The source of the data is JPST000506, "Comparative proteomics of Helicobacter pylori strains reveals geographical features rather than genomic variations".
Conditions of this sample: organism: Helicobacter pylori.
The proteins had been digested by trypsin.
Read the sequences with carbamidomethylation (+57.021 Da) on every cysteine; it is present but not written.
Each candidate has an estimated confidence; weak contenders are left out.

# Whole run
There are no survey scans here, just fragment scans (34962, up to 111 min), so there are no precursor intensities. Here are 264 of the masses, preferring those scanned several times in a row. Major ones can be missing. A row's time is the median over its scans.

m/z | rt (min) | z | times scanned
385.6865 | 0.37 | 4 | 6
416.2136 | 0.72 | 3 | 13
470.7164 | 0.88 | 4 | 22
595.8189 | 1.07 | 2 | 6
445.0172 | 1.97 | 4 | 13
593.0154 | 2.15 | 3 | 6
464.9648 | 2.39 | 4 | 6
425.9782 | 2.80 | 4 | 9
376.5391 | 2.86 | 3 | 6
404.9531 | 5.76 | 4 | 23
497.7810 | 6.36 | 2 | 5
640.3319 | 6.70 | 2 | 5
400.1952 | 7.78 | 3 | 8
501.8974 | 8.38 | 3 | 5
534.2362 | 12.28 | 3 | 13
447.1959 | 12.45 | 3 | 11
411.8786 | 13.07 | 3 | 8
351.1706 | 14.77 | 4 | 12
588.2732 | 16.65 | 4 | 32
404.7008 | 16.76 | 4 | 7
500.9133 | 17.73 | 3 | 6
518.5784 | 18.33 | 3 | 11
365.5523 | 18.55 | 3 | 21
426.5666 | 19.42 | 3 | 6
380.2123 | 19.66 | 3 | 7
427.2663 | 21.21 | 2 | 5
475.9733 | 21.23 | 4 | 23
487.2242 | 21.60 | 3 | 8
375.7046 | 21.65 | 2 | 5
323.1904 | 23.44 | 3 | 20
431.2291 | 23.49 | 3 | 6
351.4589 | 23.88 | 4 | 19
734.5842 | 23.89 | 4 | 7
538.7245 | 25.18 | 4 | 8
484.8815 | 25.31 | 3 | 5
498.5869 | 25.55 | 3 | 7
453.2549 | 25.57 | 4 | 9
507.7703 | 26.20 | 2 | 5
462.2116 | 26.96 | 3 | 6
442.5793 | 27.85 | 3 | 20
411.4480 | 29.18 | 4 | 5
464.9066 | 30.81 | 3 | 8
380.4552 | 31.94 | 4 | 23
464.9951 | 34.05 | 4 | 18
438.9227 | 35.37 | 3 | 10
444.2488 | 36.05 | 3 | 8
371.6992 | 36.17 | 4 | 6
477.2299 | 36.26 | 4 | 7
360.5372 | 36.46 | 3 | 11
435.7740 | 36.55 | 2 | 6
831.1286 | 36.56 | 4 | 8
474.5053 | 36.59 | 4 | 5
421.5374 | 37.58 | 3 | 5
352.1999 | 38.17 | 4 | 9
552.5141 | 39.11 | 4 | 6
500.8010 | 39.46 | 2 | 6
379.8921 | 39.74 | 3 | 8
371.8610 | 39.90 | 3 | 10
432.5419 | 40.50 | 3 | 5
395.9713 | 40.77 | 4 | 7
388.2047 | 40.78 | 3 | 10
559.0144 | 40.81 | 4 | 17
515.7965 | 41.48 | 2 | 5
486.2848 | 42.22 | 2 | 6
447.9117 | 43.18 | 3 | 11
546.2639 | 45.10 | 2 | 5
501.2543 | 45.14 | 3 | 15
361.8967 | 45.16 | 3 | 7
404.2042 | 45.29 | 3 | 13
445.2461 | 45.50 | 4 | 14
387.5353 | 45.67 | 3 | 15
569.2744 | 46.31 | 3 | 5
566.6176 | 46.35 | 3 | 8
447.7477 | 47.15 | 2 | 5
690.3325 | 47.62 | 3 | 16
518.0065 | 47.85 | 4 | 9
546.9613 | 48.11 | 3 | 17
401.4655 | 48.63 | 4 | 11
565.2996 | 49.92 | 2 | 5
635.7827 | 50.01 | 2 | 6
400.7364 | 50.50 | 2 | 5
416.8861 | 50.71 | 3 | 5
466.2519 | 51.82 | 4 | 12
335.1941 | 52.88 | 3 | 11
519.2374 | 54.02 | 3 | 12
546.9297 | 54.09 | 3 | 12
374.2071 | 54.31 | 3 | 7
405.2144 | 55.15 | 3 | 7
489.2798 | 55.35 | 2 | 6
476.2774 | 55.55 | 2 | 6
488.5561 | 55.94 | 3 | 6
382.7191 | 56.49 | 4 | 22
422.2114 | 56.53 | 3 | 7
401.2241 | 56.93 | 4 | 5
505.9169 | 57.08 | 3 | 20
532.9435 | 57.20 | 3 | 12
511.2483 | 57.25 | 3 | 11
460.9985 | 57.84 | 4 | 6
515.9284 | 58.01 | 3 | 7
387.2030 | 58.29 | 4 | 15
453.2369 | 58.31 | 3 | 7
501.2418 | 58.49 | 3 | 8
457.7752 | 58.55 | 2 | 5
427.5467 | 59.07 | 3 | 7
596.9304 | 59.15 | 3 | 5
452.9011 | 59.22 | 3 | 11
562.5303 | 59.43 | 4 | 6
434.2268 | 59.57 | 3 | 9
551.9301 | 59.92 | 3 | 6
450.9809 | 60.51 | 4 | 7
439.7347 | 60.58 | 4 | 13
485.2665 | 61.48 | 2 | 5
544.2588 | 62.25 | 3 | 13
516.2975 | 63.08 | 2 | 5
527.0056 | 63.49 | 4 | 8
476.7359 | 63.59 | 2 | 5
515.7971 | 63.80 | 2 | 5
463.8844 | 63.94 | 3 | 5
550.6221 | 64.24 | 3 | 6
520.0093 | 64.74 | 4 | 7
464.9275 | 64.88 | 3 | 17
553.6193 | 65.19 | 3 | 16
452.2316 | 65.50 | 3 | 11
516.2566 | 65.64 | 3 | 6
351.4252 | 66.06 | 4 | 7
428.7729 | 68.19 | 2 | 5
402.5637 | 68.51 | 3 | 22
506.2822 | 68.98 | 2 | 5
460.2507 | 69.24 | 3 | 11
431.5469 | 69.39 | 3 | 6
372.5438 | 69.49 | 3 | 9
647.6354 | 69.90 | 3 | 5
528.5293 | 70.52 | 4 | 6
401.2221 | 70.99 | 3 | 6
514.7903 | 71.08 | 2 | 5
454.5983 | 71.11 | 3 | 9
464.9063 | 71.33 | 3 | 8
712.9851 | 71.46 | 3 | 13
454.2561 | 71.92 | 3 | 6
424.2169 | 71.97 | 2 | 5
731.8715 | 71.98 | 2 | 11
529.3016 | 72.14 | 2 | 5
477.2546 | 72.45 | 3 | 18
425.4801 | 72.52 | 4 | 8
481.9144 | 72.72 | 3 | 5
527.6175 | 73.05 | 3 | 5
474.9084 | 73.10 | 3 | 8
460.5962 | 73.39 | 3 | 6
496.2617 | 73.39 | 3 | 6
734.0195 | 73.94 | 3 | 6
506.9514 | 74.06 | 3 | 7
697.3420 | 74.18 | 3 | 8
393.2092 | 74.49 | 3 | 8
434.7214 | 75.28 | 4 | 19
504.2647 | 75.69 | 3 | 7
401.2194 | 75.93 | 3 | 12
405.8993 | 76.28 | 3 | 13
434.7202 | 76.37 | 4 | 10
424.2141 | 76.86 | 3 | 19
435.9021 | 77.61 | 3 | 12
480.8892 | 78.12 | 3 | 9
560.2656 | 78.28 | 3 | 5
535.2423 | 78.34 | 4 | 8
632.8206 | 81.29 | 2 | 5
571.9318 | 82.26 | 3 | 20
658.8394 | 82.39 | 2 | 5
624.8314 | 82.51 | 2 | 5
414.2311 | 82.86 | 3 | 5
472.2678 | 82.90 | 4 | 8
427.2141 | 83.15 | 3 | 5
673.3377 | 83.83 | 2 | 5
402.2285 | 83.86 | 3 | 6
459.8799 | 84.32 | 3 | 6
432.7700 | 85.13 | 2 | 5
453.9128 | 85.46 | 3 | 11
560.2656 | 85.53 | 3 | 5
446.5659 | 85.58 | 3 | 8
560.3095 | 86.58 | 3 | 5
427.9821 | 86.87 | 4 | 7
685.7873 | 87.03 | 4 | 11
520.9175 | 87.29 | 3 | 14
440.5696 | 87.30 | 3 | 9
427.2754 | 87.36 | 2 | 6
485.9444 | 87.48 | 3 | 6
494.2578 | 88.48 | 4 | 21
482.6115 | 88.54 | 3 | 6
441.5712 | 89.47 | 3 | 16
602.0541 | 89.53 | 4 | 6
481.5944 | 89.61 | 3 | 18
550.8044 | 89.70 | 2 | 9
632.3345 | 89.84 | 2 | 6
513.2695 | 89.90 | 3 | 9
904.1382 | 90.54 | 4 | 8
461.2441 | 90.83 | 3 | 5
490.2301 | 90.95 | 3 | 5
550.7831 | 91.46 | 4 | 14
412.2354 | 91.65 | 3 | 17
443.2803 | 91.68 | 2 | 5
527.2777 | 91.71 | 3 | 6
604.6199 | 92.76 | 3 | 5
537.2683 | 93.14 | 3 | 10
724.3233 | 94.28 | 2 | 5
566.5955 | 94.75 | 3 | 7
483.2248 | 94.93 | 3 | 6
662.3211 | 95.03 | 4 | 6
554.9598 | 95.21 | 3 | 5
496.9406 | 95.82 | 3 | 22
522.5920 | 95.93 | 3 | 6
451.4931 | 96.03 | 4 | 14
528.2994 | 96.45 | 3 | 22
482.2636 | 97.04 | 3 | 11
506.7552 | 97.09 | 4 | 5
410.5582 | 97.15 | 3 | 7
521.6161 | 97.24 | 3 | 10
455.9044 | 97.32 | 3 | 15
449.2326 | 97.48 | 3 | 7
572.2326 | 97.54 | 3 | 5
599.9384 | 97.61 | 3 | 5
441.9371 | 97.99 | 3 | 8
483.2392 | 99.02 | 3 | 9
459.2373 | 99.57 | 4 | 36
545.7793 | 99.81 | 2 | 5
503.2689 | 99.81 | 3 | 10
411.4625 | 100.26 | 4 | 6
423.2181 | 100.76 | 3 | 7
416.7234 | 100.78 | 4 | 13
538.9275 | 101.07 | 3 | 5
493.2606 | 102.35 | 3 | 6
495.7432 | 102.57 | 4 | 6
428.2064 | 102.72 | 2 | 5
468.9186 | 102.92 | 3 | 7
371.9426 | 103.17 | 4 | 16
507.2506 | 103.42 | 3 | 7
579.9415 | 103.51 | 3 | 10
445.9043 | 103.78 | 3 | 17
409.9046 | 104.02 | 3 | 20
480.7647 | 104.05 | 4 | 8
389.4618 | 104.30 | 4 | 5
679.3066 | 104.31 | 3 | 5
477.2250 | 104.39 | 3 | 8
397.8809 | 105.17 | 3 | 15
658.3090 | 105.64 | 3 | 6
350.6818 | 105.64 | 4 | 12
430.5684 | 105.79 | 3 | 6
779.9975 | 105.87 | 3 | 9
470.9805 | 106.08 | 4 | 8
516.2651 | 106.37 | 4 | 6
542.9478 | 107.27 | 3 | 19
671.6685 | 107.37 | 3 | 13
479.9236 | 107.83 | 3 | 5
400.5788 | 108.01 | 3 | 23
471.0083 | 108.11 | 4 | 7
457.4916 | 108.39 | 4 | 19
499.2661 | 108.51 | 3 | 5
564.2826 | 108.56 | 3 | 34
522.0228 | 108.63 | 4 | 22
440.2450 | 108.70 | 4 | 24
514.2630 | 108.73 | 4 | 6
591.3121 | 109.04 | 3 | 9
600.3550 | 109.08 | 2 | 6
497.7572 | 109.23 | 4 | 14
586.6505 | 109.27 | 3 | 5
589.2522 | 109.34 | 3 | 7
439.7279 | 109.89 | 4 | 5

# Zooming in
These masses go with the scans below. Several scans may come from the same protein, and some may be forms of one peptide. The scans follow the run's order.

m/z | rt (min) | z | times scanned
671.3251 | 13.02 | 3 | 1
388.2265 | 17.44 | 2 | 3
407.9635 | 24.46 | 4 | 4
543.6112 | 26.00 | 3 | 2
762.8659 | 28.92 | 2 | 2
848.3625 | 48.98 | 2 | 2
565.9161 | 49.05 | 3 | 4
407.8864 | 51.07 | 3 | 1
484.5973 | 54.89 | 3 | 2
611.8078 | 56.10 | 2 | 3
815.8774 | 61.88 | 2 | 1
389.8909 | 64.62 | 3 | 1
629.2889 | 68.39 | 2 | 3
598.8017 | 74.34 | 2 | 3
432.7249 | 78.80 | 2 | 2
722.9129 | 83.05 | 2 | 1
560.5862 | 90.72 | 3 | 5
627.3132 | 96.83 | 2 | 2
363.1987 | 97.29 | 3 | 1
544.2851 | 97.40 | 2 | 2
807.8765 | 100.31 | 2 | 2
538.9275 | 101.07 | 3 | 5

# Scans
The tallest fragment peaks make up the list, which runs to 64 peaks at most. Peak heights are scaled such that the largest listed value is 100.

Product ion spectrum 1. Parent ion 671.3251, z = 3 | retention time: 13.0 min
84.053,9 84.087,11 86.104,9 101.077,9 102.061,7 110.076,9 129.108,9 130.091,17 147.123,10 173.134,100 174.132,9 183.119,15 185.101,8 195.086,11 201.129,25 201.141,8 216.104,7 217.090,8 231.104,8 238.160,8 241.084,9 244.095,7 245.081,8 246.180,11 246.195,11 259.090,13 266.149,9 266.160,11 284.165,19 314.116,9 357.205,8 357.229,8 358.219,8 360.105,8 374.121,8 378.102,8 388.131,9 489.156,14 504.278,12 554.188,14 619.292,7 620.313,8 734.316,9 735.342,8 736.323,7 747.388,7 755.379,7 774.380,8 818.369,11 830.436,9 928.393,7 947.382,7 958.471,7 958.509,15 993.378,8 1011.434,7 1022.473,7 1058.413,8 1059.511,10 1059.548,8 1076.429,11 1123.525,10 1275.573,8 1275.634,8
Ranking:
1) VTTVGSQDTTGAM[+15.9949]TRDEVK, probability 60%
Protein: Aconitate hydratase B (acnB, Q9ZL64), if the peptide is right
Identified fragments: 246.18 -> y2, 284.17 -> b3-H2O, 747.39 -> y6, 830.44 -> y7-CH4SO, 1022.47 -> y9, 1059.55 -> y10-CH4SO, 1123.53 -> y10

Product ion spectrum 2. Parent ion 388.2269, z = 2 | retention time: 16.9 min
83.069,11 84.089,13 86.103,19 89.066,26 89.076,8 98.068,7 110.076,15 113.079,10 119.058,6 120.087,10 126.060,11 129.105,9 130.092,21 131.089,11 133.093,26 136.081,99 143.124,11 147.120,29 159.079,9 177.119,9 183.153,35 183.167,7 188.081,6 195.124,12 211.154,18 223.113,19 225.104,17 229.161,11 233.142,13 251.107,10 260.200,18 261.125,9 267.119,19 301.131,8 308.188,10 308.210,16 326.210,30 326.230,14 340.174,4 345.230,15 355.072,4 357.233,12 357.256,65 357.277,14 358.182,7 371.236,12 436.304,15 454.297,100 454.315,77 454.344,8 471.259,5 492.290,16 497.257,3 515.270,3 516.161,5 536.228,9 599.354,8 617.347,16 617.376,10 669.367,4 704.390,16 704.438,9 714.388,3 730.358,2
Ranking:
1) ASYPPIK, probability 80%
Protein: Glutathione hydrolase proenzyme (BIZ48_07095, A0A1Q9JC25), if the peptide is right
Identified fragments: 129.11 -> y1-H2O, 159.08 -> b2, 260.20 -> y2, 357.26 -> y3, 358.18 -> int YPP, 454.32 -> y4, 617.38 -> y5

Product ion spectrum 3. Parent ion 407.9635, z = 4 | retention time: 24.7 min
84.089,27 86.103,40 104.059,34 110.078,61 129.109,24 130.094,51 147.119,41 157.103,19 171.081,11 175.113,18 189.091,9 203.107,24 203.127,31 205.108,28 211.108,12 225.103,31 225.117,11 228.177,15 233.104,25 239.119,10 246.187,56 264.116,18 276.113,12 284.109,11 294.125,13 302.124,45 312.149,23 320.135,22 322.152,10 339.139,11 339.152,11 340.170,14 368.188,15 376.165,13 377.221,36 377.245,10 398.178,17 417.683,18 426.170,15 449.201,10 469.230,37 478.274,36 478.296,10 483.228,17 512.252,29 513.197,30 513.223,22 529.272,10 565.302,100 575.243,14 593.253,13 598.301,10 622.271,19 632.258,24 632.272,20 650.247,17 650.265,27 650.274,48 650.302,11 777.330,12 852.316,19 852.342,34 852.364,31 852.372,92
Ranking:
1) TTHSSHSGGLVSTMVK, probability 90%
Protein: Neuraminyllactose-binding hemagglutinin (hpaA, Q48254)
Identified fragments: 203.11 -> b2, 246.19 -> y2, 322.15 -> b3-H2O, 340.17 -> b3, 377.22 -> y3, 398.18 -> b8++, 417.68 -> b9-H2O++, 478.27 -> y4, 483.23 -> b10++, 565.30 -> y5, 777.33 -> b8-H2O, 852.36 -> b9

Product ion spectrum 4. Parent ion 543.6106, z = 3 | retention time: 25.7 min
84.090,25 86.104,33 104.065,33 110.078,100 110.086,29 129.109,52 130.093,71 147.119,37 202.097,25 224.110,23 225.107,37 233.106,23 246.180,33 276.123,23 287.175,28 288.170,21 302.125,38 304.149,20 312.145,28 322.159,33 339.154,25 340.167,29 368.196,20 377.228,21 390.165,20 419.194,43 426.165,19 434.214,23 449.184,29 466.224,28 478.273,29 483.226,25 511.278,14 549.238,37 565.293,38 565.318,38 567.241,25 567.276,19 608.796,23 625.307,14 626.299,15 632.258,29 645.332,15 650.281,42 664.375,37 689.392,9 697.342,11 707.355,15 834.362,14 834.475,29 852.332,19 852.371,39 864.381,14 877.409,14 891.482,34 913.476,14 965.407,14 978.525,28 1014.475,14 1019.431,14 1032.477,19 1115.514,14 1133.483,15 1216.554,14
Same neutral mass as scan 3, in a different charge state. The peaks in common include that scan's b3, b9, b10++, y2, y3, y4 and y5.
Ranking:
1) TTHSSHSGGLVSTMVK, probability 99%
Protein: Neuraminyllactose-binding hemagglutinin (hpaA, Q48254)
Identified fragments: 246.18 -> y2, 340.17 -> b3, 377.23 -> y3, 419.19 -> int VSTM, 478.27 -> y4, 483.23 -> b10++, 565.29 -> y5, 567.28 -> b12-H2O++, 645.33 -> y13++, 664.38 -> y6, 834.36 -> b9-H2O, 834.48 -> y8, 852.37 -> b9, 891.48 -> y9, 978.53 -> y10

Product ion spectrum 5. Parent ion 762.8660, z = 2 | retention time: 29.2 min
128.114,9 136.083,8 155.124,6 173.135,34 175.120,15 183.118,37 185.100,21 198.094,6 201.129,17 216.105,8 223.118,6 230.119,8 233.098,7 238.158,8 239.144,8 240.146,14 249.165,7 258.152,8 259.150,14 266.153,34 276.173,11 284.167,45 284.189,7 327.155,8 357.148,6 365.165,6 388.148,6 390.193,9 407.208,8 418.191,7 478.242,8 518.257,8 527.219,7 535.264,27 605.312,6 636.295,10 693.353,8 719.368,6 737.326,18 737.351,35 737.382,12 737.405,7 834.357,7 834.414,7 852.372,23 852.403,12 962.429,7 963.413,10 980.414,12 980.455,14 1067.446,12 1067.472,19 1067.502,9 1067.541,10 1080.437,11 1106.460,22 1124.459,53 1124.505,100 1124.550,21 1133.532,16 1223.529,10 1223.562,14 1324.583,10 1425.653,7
Ranking:
1) VTTVGSQDTTGAMTR, probability 99%
Protein: Aconitate hydratase B (acnB, Q9ZL64)
Identified fragments: 175.12 -> y1, 258.15 -> y2-H2O, 388.15 -> int GSQD, 407.21 -> y3, 418.19 -> y8-NH3++, 478.24 -> y4, 535.26 -> y5, 737.35 -> y7, 852.40 -> y8, 962.43 -> y9-H2O, 963.41 -> y9-NH3, 980.46 -> y9, 1067.47 -> y10, 1124.51 -> y11, 1223.56 -> y12, 1425.65 -> y14

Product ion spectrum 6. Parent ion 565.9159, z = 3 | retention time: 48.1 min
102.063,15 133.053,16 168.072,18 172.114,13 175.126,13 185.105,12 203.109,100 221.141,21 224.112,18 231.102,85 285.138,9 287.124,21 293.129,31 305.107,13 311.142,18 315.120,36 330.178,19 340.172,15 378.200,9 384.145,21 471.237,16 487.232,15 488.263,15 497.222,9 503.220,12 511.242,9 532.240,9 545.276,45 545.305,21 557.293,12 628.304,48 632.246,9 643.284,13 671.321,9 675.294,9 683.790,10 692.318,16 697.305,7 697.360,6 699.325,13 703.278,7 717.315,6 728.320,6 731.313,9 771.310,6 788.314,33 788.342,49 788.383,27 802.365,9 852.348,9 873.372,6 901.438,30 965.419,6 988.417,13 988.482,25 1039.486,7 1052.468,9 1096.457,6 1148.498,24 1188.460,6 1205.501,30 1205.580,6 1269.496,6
Ranking:
1) TEVPGCSLCM[+15.9949]GNQAR, probability 90%
Protein: Aconitate hydratase B (acnB, Q9ZL64)
Identified fragments: 471.24 -> y4-NH3, 488.26 -> y4, 545.28 -> y5, 675.29 -> y6-NH3, 683.79 -> y12++, 692.32 -> y6, 731.31 -> b7, 852.35 -> y7, 901.44 -> y8-CH4SO, 965.42 -> y8, 1052.47 -> y9, 1148.50 -> y10-CH4SO, 1269.50 -> y11

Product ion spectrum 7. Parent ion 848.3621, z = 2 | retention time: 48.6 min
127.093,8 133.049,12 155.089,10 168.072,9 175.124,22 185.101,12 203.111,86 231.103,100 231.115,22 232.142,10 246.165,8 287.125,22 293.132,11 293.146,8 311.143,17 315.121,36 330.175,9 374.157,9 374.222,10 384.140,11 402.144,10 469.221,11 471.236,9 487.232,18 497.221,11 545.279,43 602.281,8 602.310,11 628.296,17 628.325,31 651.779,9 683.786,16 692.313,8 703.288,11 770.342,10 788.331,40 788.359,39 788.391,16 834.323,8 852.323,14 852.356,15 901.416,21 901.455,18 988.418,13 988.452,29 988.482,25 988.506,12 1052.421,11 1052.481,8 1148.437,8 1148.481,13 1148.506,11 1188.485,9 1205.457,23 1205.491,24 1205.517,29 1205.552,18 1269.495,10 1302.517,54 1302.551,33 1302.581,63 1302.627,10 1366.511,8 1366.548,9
The same neutral mass as scan 6, in a different charge state. The peaks in common include that scan's y5, y6, y7, y9, y11 and y12++.
Ranking:
1) TEVPGCSLCM[+15.9949]GNQAR, probability 90%
Protein: Aconitate hydratase B (acnB, Q9ZL64)
Identified fragments: 374.22 -> y3, 471.24 -> y4-NH3, 545.28 -> y5, 683.79 -> y12++, 692.31 -> y6, 852.36 -> y7, 1052.48 -> y9, 1205.52 -> y11-CH4SO, 1269.50 -> y11, 1366.55 -> y12

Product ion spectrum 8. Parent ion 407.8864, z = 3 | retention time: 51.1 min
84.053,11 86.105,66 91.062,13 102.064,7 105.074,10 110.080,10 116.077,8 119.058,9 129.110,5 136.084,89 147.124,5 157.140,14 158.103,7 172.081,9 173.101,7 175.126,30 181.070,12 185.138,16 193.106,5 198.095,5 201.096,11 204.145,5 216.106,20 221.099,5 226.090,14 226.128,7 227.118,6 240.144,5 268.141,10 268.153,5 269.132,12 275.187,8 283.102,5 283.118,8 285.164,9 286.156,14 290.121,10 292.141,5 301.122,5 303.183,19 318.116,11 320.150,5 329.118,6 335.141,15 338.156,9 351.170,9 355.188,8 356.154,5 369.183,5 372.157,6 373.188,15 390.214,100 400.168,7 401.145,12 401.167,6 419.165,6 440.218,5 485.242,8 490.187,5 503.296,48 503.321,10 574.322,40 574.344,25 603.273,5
Ranking:
1) LAENGYAISQR, probability 99%
Protein: Glutathione hydrolase proenzyme (BIZ48_07095, A0A1Q9JC25)
Identified fragments: 286.16 -> y2-NH3, 303.18 -> y2, 335.14 -> int NGY, 372.16 -> int AENG, 373.19 -> y3-NH3, 390.21 -> y3, 485.24 -> b5, 503.30 -> y4, 574.32 -> y5

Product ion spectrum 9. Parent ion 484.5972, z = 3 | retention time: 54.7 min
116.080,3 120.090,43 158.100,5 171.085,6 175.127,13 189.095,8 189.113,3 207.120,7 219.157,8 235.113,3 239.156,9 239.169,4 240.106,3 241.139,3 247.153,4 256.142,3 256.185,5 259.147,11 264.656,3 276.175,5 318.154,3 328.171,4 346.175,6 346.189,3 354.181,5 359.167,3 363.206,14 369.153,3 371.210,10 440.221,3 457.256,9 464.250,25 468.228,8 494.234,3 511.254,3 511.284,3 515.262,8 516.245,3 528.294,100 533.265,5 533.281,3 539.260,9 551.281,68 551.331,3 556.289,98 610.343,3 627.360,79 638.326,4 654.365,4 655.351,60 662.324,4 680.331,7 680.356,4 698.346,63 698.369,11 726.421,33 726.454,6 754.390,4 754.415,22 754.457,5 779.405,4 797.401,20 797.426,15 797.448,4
Ranking:
1) VRDNAVVFSTSTR, probability 99%
Protein: Aconitate hydratase B (acnB, Q9ZL64)
Identified fragments: 239.16 -> b2-NH3, 346.18 -> y3-NH3, 354.18 -> b3-NH3, 363.21 -> y3, 371.21 -> b3, 464.25 -> y4, 468.23 -> b4-NH3, 528.29 -> a5, 533.27 -> y5-H2O, 539.26 -> b5-NH3, 551.28 -> y5, 556.29 -> b5, 627.36 -> a6, 638.33 -> b6-NH3, 655.35 -> b6, 680.33 -> y6-H2O, 698.35 -> y6, 754.42 -> b7, 779.41 -> y7-H2O, 797.43 -> y7

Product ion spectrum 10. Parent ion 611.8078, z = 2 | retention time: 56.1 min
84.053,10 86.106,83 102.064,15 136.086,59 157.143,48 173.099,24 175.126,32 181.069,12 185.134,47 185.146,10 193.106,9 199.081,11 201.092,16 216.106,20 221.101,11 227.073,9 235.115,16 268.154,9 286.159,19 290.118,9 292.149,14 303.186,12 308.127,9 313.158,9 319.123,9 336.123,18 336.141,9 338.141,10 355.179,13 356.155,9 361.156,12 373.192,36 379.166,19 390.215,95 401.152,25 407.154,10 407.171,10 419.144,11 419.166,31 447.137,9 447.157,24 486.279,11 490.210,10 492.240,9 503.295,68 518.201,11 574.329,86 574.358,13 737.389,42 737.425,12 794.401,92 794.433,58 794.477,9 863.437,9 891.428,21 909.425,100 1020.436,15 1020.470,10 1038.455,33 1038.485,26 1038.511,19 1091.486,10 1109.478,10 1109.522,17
Relative to scan 8, this peptide measures about 0.96 Da heavier. Shared peaks include scan 8's y3, y4 and y5.
Ranking:
1) LAEN[+0.9840]GYAISQR, probability 99%
Protein: Glutathione hydrolase proenzyme (BIZ48_07095, A0A1Q9JC25)
Identified fragments: 390.22 -> y3, 407.15 -> int N[+0.9840]GYA, 503.30 -> y4, 574.33 -> y5, 737.39 -> y6, 794.40 -> y7, 891.43 -> y8-H2O, 909.43 -> y8, 1020.47 -> y9-H2O, 1038.49 -> y9, 1109.52 -> y10

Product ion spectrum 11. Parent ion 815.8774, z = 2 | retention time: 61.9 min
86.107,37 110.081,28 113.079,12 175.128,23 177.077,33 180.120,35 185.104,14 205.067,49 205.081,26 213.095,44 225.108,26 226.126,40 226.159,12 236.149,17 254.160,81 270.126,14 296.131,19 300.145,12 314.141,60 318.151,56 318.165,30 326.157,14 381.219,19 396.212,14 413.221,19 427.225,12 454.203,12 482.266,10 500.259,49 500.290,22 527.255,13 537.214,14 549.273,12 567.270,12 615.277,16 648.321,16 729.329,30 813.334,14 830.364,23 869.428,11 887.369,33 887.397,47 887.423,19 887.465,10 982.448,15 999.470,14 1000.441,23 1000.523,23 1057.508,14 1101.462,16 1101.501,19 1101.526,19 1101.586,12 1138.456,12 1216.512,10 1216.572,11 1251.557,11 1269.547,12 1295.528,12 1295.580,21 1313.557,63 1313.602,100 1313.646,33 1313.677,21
Ranking:
1) M[+15.9949]GLPDTLGTGGDSHTR, probability 99%
Protein: Aconitate hydratase B (acnB, Q9ZL64)
Identified fragments: 205.07 -> b2, 318.15 -> b3, 413.22 -> y3, 500.26 -> y4, 615.28 -> y5, 729.33 -> y7, 813.33 -> y8-NH3, 830.36 -> y8, 887.40 -> y9, 1101.53 -> y11, 1216.57 -> y12, 1295.58 -> y13-H2O, 1313.60 -> y13

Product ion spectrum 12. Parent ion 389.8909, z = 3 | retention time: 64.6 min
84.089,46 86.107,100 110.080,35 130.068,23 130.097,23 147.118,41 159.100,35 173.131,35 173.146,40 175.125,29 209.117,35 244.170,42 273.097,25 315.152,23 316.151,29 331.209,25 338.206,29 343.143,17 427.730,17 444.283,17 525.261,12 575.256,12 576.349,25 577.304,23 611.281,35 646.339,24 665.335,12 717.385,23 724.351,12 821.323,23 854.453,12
Ranking:
1) LSIHASDISPK, probability 50%
2) ISIHASDISPK, probability 50%
Protein: peptide chain release factor N(5)-glutamine methyltransferase (EC547_05790, A0AB37UZA7)
Identified fragments for the first candidate: 173.13 -> a2, 244.17 -> y2, 316.15 -> int SDI, 427.73 -> y8++, 444.28 -> y4, 646.34 -> y6, 717.39 -> y7, 724.35 -> b7, 854.45 -> y8

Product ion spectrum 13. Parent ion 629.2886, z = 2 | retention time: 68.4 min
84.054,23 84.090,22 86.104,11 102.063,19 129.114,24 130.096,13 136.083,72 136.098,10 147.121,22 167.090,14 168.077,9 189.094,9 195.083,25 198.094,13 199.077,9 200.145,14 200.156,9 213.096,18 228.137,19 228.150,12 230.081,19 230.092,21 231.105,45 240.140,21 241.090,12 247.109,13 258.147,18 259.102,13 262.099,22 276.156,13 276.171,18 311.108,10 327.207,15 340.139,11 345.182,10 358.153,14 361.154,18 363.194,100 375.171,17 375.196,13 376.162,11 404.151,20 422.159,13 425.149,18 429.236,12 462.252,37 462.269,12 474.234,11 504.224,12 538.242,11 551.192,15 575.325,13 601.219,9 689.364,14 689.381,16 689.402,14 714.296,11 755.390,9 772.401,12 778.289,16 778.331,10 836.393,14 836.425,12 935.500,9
Ranking:
1) EEYM[+15.9949]NLVSEK, probability 99%
Protein: Aconitate hydratase B (acnB, Q9ZL64)
Identified fragments: 258.15 -> y2-H2O, 276.16 -> y2, 345.18 -> y3-H2O, 363.19 -> y3, 375.17 -> int M[+15.9949]NL, 404.15 -> b3-H2O, 422.16 -> b3, 425.15 -> int YM[+15.9949]N, 429.24 -> int LVSE, 462.25 -> y4, 551.19 -> b4-H2O, 689.38 -> y6, 836.43 -> y7

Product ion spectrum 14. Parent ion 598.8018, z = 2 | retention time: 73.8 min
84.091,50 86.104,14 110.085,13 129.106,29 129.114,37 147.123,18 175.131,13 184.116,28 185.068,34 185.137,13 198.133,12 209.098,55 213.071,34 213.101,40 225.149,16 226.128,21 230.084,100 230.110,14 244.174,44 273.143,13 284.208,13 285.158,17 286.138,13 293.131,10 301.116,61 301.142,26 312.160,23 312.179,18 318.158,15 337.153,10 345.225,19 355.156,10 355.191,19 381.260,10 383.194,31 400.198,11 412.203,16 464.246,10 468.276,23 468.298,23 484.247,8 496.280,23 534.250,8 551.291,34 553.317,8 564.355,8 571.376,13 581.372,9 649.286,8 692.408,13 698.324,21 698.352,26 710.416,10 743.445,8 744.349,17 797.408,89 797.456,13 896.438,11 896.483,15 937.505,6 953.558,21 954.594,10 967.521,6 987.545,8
Compared with scan 9, the neutral mass is about 255.18 Da lighter. The peaks in common include scan 9's y4, y6 and y7. Shifted by that mass: scan 9's b5 to 301.12 (b3 here).
Ranking:
1) DNAVVFSTSTR, probability 99%
Protein: Aconitate hydratase B (acnB, Q9ZL64)
Identified fragments: 129.11 -> Imm-R, 301.12 -> b3, 464.25 -> y4, 534.25 -> y5-NH3, 698.35 -> y6, 797.41 -> y7, 896.48 -> y8, 967.52 -> y9

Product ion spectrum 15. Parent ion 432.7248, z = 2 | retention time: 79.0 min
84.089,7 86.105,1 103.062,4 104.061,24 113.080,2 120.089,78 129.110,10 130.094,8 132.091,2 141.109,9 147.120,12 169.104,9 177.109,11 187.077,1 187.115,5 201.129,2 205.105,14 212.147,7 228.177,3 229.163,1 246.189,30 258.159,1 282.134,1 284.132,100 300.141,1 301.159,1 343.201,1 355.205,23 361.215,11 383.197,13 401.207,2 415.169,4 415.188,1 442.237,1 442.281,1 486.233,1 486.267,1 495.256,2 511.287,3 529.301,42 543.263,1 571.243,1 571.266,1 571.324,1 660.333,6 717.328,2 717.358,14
Ranking:
1) FGMPADVK, probability 98%
Protein: Glutathione hydrolase proenzyme (BIZ48_07095, A0A1Q9JC25)
Identified fragments: 343.20 -> y3-H2O, 361.22 -> y3, 511.29 -> y5-H2O, 529.30 -> y5, 660.33 -> y6, 717.36 -> y7

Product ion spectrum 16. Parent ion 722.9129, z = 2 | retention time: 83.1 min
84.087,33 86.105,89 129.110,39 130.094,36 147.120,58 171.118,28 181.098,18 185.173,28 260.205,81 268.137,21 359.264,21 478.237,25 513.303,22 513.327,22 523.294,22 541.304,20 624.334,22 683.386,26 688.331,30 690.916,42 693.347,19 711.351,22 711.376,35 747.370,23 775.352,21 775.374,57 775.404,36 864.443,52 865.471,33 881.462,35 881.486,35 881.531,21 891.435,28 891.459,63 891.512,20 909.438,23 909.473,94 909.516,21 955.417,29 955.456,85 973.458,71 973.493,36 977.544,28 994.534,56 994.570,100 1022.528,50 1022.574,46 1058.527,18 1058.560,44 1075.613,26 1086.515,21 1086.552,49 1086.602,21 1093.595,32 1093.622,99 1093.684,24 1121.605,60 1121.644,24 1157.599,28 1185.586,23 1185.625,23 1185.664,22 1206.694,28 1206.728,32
Ranking:
1) RPLSSM[+15.9949]SPTIVLK, probability 90%
Protein: Glutathione hydrolase proenzyme (BIZ48_07095, A0A1Q9JC25)
Identified fragments: 359.26 -> y3, 478.24 -> b9-H2O++, 523.29 -> b5-H2O, 541.30 -> b5, 690.92 -> parent-CH4SO++, 711.38 -> b7-CH4SO, 775.37 -> b7, 909.47 -> b9-CH4SO, 955.46 -> b9-H2O, 1058.56 -> a10, 1086.55 -> b10, 1185.63 -> b11

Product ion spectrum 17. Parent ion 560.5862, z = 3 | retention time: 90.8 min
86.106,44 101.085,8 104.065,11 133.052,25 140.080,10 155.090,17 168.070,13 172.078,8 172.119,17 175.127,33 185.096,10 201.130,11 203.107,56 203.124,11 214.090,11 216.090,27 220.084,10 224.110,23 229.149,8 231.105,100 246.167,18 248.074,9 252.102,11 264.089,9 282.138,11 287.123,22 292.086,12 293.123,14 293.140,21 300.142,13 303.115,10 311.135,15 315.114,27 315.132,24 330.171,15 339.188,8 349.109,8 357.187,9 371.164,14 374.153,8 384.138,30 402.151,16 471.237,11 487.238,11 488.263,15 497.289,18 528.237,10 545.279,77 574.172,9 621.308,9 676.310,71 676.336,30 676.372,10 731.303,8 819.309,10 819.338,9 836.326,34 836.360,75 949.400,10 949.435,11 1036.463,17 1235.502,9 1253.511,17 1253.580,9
Against scan 6, this peptide measures about 15.99 Da lighter. Recurring here: scan 6's b7, y4 and y5. Shifted by that mass: that scan's y7 to 836.36, y8 to 949.44, y9 to 1036.46, y11 to 1253.51.
Ranking:
1) TEVPGCSLCMGNQAR, probability 99%
Protein: Aconitate hydratase B (acnB, Q9ZL64)
Identified fragments: 203.11 -> a2, 315.11 -> int PGC, 330.17 -> b3, 357.19 -> y3-NH3, 471.24 -> y4-NH3, 488.26 -> y4, 545.28 -> y5, 676.31 -> y6, 731.30 -> b7, 819.31 -> y7-NH3, 836.36 -> y7, 949.44 -> y8, 1036.46 -> y9, 1235.50 -> y11-H2O, 1253.51 -> y11

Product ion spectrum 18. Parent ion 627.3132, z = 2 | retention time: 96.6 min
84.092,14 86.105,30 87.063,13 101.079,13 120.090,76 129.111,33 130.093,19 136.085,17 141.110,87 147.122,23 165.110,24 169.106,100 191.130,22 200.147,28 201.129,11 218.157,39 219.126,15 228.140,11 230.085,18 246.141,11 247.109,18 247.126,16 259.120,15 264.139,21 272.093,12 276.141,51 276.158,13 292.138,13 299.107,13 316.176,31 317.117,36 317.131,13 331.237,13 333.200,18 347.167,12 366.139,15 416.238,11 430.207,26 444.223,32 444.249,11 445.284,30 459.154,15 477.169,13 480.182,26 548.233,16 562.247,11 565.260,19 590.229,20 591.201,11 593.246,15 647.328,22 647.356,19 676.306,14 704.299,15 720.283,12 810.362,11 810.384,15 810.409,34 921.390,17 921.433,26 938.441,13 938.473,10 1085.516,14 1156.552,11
Ranking:
1) PAFQYSDNIAK, probability 85%
Protein: Neuraminyllactose-binding hemagglutinin (hpaA, Q48254)
Identified fragments: 331.24 -> y3, 444.22 -> b4, 445.28 -> y4, 647.33 -> y6, 676.31 -> b6-H2O, 810.41 -> y7, 921.43 -> y8-NH3, 938.47 -> y8, 1085.52 -> y9, 1156.55 -> y10

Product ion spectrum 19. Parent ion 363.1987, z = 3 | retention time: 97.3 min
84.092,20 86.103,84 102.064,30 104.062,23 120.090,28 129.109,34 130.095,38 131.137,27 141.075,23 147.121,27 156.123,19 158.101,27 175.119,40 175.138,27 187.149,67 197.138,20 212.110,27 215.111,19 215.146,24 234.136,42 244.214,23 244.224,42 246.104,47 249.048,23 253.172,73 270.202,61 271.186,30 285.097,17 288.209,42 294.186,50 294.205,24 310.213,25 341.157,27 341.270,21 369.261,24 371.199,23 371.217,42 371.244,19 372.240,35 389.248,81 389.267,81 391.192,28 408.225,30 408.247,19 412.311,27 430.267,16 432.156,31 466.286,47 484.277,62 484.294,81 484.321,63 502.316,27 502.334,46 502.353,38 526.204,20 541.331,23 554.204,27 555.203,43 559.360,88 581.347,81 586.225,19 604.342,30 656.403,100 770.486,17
Ranking:
1) GEMNPGITLR, probability 98%
Protein: Aconitate hydratase B (acnB, Q9ZL64)
Identified fragments: 175.12 -> y1, 371.24 -> y3-H2O, 389.25 -> y3, 432.16 -> b4, 484.32 -> y4-H2O, 502.33 -> y4, 559.36 -> y5, 586.23 -> b6, 656.40 -> y6

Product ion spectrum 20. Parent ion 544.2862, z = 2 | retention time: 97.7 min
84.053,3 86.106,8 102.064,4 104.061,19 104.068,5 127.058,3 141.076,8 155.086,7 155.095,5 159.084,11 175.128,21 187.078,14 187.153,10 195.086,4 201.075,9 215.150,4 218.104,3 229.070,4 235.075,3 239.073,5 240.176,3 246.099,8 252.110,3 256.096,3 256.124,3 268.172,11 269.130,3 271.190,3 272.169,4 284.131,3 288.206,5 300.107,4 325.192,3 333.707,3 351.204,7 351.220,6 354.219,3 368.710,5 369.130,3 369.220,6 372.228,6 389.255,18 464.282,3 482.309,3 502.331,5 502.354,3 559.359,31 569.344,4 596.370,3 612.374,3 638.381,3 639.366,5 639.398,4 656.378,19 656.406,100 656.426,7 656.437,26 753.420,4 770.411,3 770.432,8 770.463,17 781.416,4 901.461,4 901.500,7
The same neutral mass as scan 19, in a different charge state and at about the same time. The peaks in common include scan 19's y3, y4, y5 and y6.
Ranking:
1) GEMNPGITLR, probability 99%
Protein: Aconitate hydratase B (acnB, Q9ZL64)
Identified fragments: 288.21 -> y2, 300.11 -> b3-H2O, 372.23 -> y3-NH3, 389.26 -> y3, 502.33 -> y4, 559.36 -> y5, 639.40 -> y6-NH3, 656.41 -> y6, 753.42 -> y7-NH3, 770.46 -> y7, 901.50 -> y8

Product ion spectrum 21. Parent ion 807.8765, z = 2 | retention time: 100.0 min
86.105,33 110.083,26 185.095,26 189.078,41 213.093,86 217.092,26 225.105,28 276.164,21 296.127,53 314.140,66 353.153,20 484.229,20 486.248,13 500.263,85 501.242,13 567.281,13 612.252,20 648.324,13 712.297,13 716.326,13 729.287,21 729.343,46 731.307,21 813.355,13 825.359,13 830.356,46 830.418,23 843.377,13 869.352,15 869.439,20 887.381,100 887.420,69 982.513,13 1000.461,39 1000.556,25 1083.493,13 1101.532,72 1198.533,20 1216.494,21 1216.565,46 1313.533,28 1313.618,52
Relative to scan 11, this peptide measures about 16.00 Da lighter. The peaks in common include that scan's y4, y9, y11, y12 and y13.
Ranking:
1) MGLPDTLGTGGDSHTR, probability 90%
Protein: Aconitate hydratase B (acnB, Q9ZL64)
Identified fragments: 276.16 -> y2, 500.26 -> y4, 712.30 -> y7-NH3, 813.36 -> y8-NH3, 887.38 -> y9, 1000.46 -> b11, 1101.53 -> y11, 1198.53 -> y12-H2O, 1216.57 -> y12, 1313.62 -> y13

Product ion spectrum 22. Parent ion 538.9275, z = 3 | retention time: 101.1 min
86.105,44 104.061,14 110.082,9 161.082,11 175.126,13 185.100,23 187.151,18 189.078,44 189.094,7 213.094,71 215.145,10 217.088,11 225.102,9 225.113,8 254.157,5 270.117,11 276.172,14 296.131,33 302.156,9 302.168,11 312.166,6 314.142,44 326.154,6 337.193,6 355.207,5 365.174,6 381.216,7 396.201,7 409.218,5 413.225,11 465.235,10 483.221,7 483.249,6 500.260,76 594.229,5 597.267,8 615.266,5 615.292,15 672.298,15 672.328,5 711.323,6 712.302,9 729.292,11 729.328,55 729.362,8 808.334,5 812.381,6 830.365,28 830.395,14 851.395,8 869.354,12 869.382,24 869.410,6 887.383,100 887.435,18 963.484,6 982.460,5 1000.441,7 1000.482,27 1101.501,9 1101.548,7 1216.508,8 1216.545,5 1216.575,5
The same neutral mass as scan 21, at another charge. Shared peaks include that scan's b11, y4, y9, y11 and y12.
Ranking:
1) MGLPDTLGTGGDSHTR, probability 99%
Protein: Aconitate hydratase B (acnB, Q9ZL64)
Identified fragments: 302.16 -> b3, 365.17 -> y7++, 396.20 -> y3-NH3, 413.23 -> y3, 483.22 -> y4-NH3, 500.26 -> y4, 597.27 -> b6-H2O, 615.29 -> b6, 672.30 -> y6, 711.32 -> y7-H2O, 712.30 -> y7-NH3, 729.33 -> y7, 812.38 -> y8-H2O, 830.37 -> y8, 869.38 -> y9-H2O, 887.38 -> y9, 982.46 -> b11-H2O, 1000.48 -> b11, 1101.55 -> y11, 1216.55 -> y12

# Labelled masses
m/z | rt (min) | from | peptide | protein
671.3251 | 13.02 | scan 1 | VTTVGSQDTTGAM[+15.9949]TRDEVK (uncertain) | acnB, if the peptide is right
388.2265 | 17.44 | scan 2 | ASYPPIK (uncertain) | Glutathione hydrolase proenzyme (A0A1Q9JC25), if the peptide is right
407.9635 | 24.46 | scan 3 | TTHSSHSGGLVSTMVK | hpaA
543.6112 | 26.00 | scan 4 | TTHSSHSGGLVSTMVK | hpaA
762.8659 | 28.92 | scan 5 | VTTVGSQDTTGAMTR | acnB
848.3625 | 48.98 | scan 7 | TEVPGCSLCM[+15.9949]GNQAR | acnB
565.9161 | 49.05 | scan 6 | TEVPGCSLCM[+15.9949]GNQAR | acnB
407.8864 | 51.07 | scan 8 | LAENGYAISQR | Glutathione hydrolase proenzyme (A0A1Q9JC25)
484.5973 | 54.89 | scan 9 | VRDNAVVFSTSTR | acnB
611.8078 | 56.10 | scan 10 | LAEN[+0.9840]GYAISQR | Glutathione hydrolase proenzyme (A0A1Q9JC25)
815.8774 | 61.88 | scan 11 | M[+15.9949]GLPDTLGTGGDSHTR | acnB
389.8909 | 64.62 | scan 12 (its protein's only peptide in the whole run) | LSIHASDISPK (I or L uncertain) | peptide chain release factor N(5)-glutamine methyltransferase (A0AB37UZA7) (rests on one peptide)
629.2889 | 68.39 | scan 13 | EEYM[+15.9949]NLVSEK | acnB
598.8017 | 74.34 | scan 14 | DNAVVFSTSTR | acnB
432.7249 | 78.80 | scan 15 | FGMPADVK | Glutathione hydrolase proenzyme (A0A1Q9JC25)
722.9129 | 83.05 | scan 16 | RPLSSM[+15.9949]SPTIVLK | Glutathione hydrolase proenzyme (A0A1Q9JC25)
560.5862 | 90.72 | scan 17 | TEVPGCSLCMGNQAR | acnB
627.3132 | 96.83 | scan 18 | PAFQYSDNIAK | hpaA
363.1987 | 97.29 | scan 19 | GEMNPGITLR | acnB
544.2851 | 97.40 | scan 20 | GEMNPGITLR | acnB
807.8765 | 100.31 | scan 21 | MGLPDTLGTGGDSHTR | acnB
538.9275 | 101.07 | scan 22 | MGLPDTLGTGGDSHTR | acnB

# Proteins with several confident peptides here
- Scans 3, 4 and 18: 2 peptides of Neuraminyllactose-binding hemagglutinin (hpaA, Q48254). These scans cover residues 63-73 and 196-211 of its 260 residues.
- Scans 5, 6, 7, 9, 11, 13, 14, 17, 19, 20, 21 and 22: 7 peptides of Aconitate hydratase B (acnB, Q9ZL64). These scans cover residues 399-413, 477-492, 529-538, 761-788 and 821-830 of its 852 residues. Scan 1 may belong here too.
- Scans 8, 10, 15 and 16: 3 peptides of Glutathione hydrolase proenzyme (BIZ48_07095, A0A1Q9JC25). These scans cover residues 165-175, 448-460 and 517-524 of its 567 residues. Scan 2 may belong here too.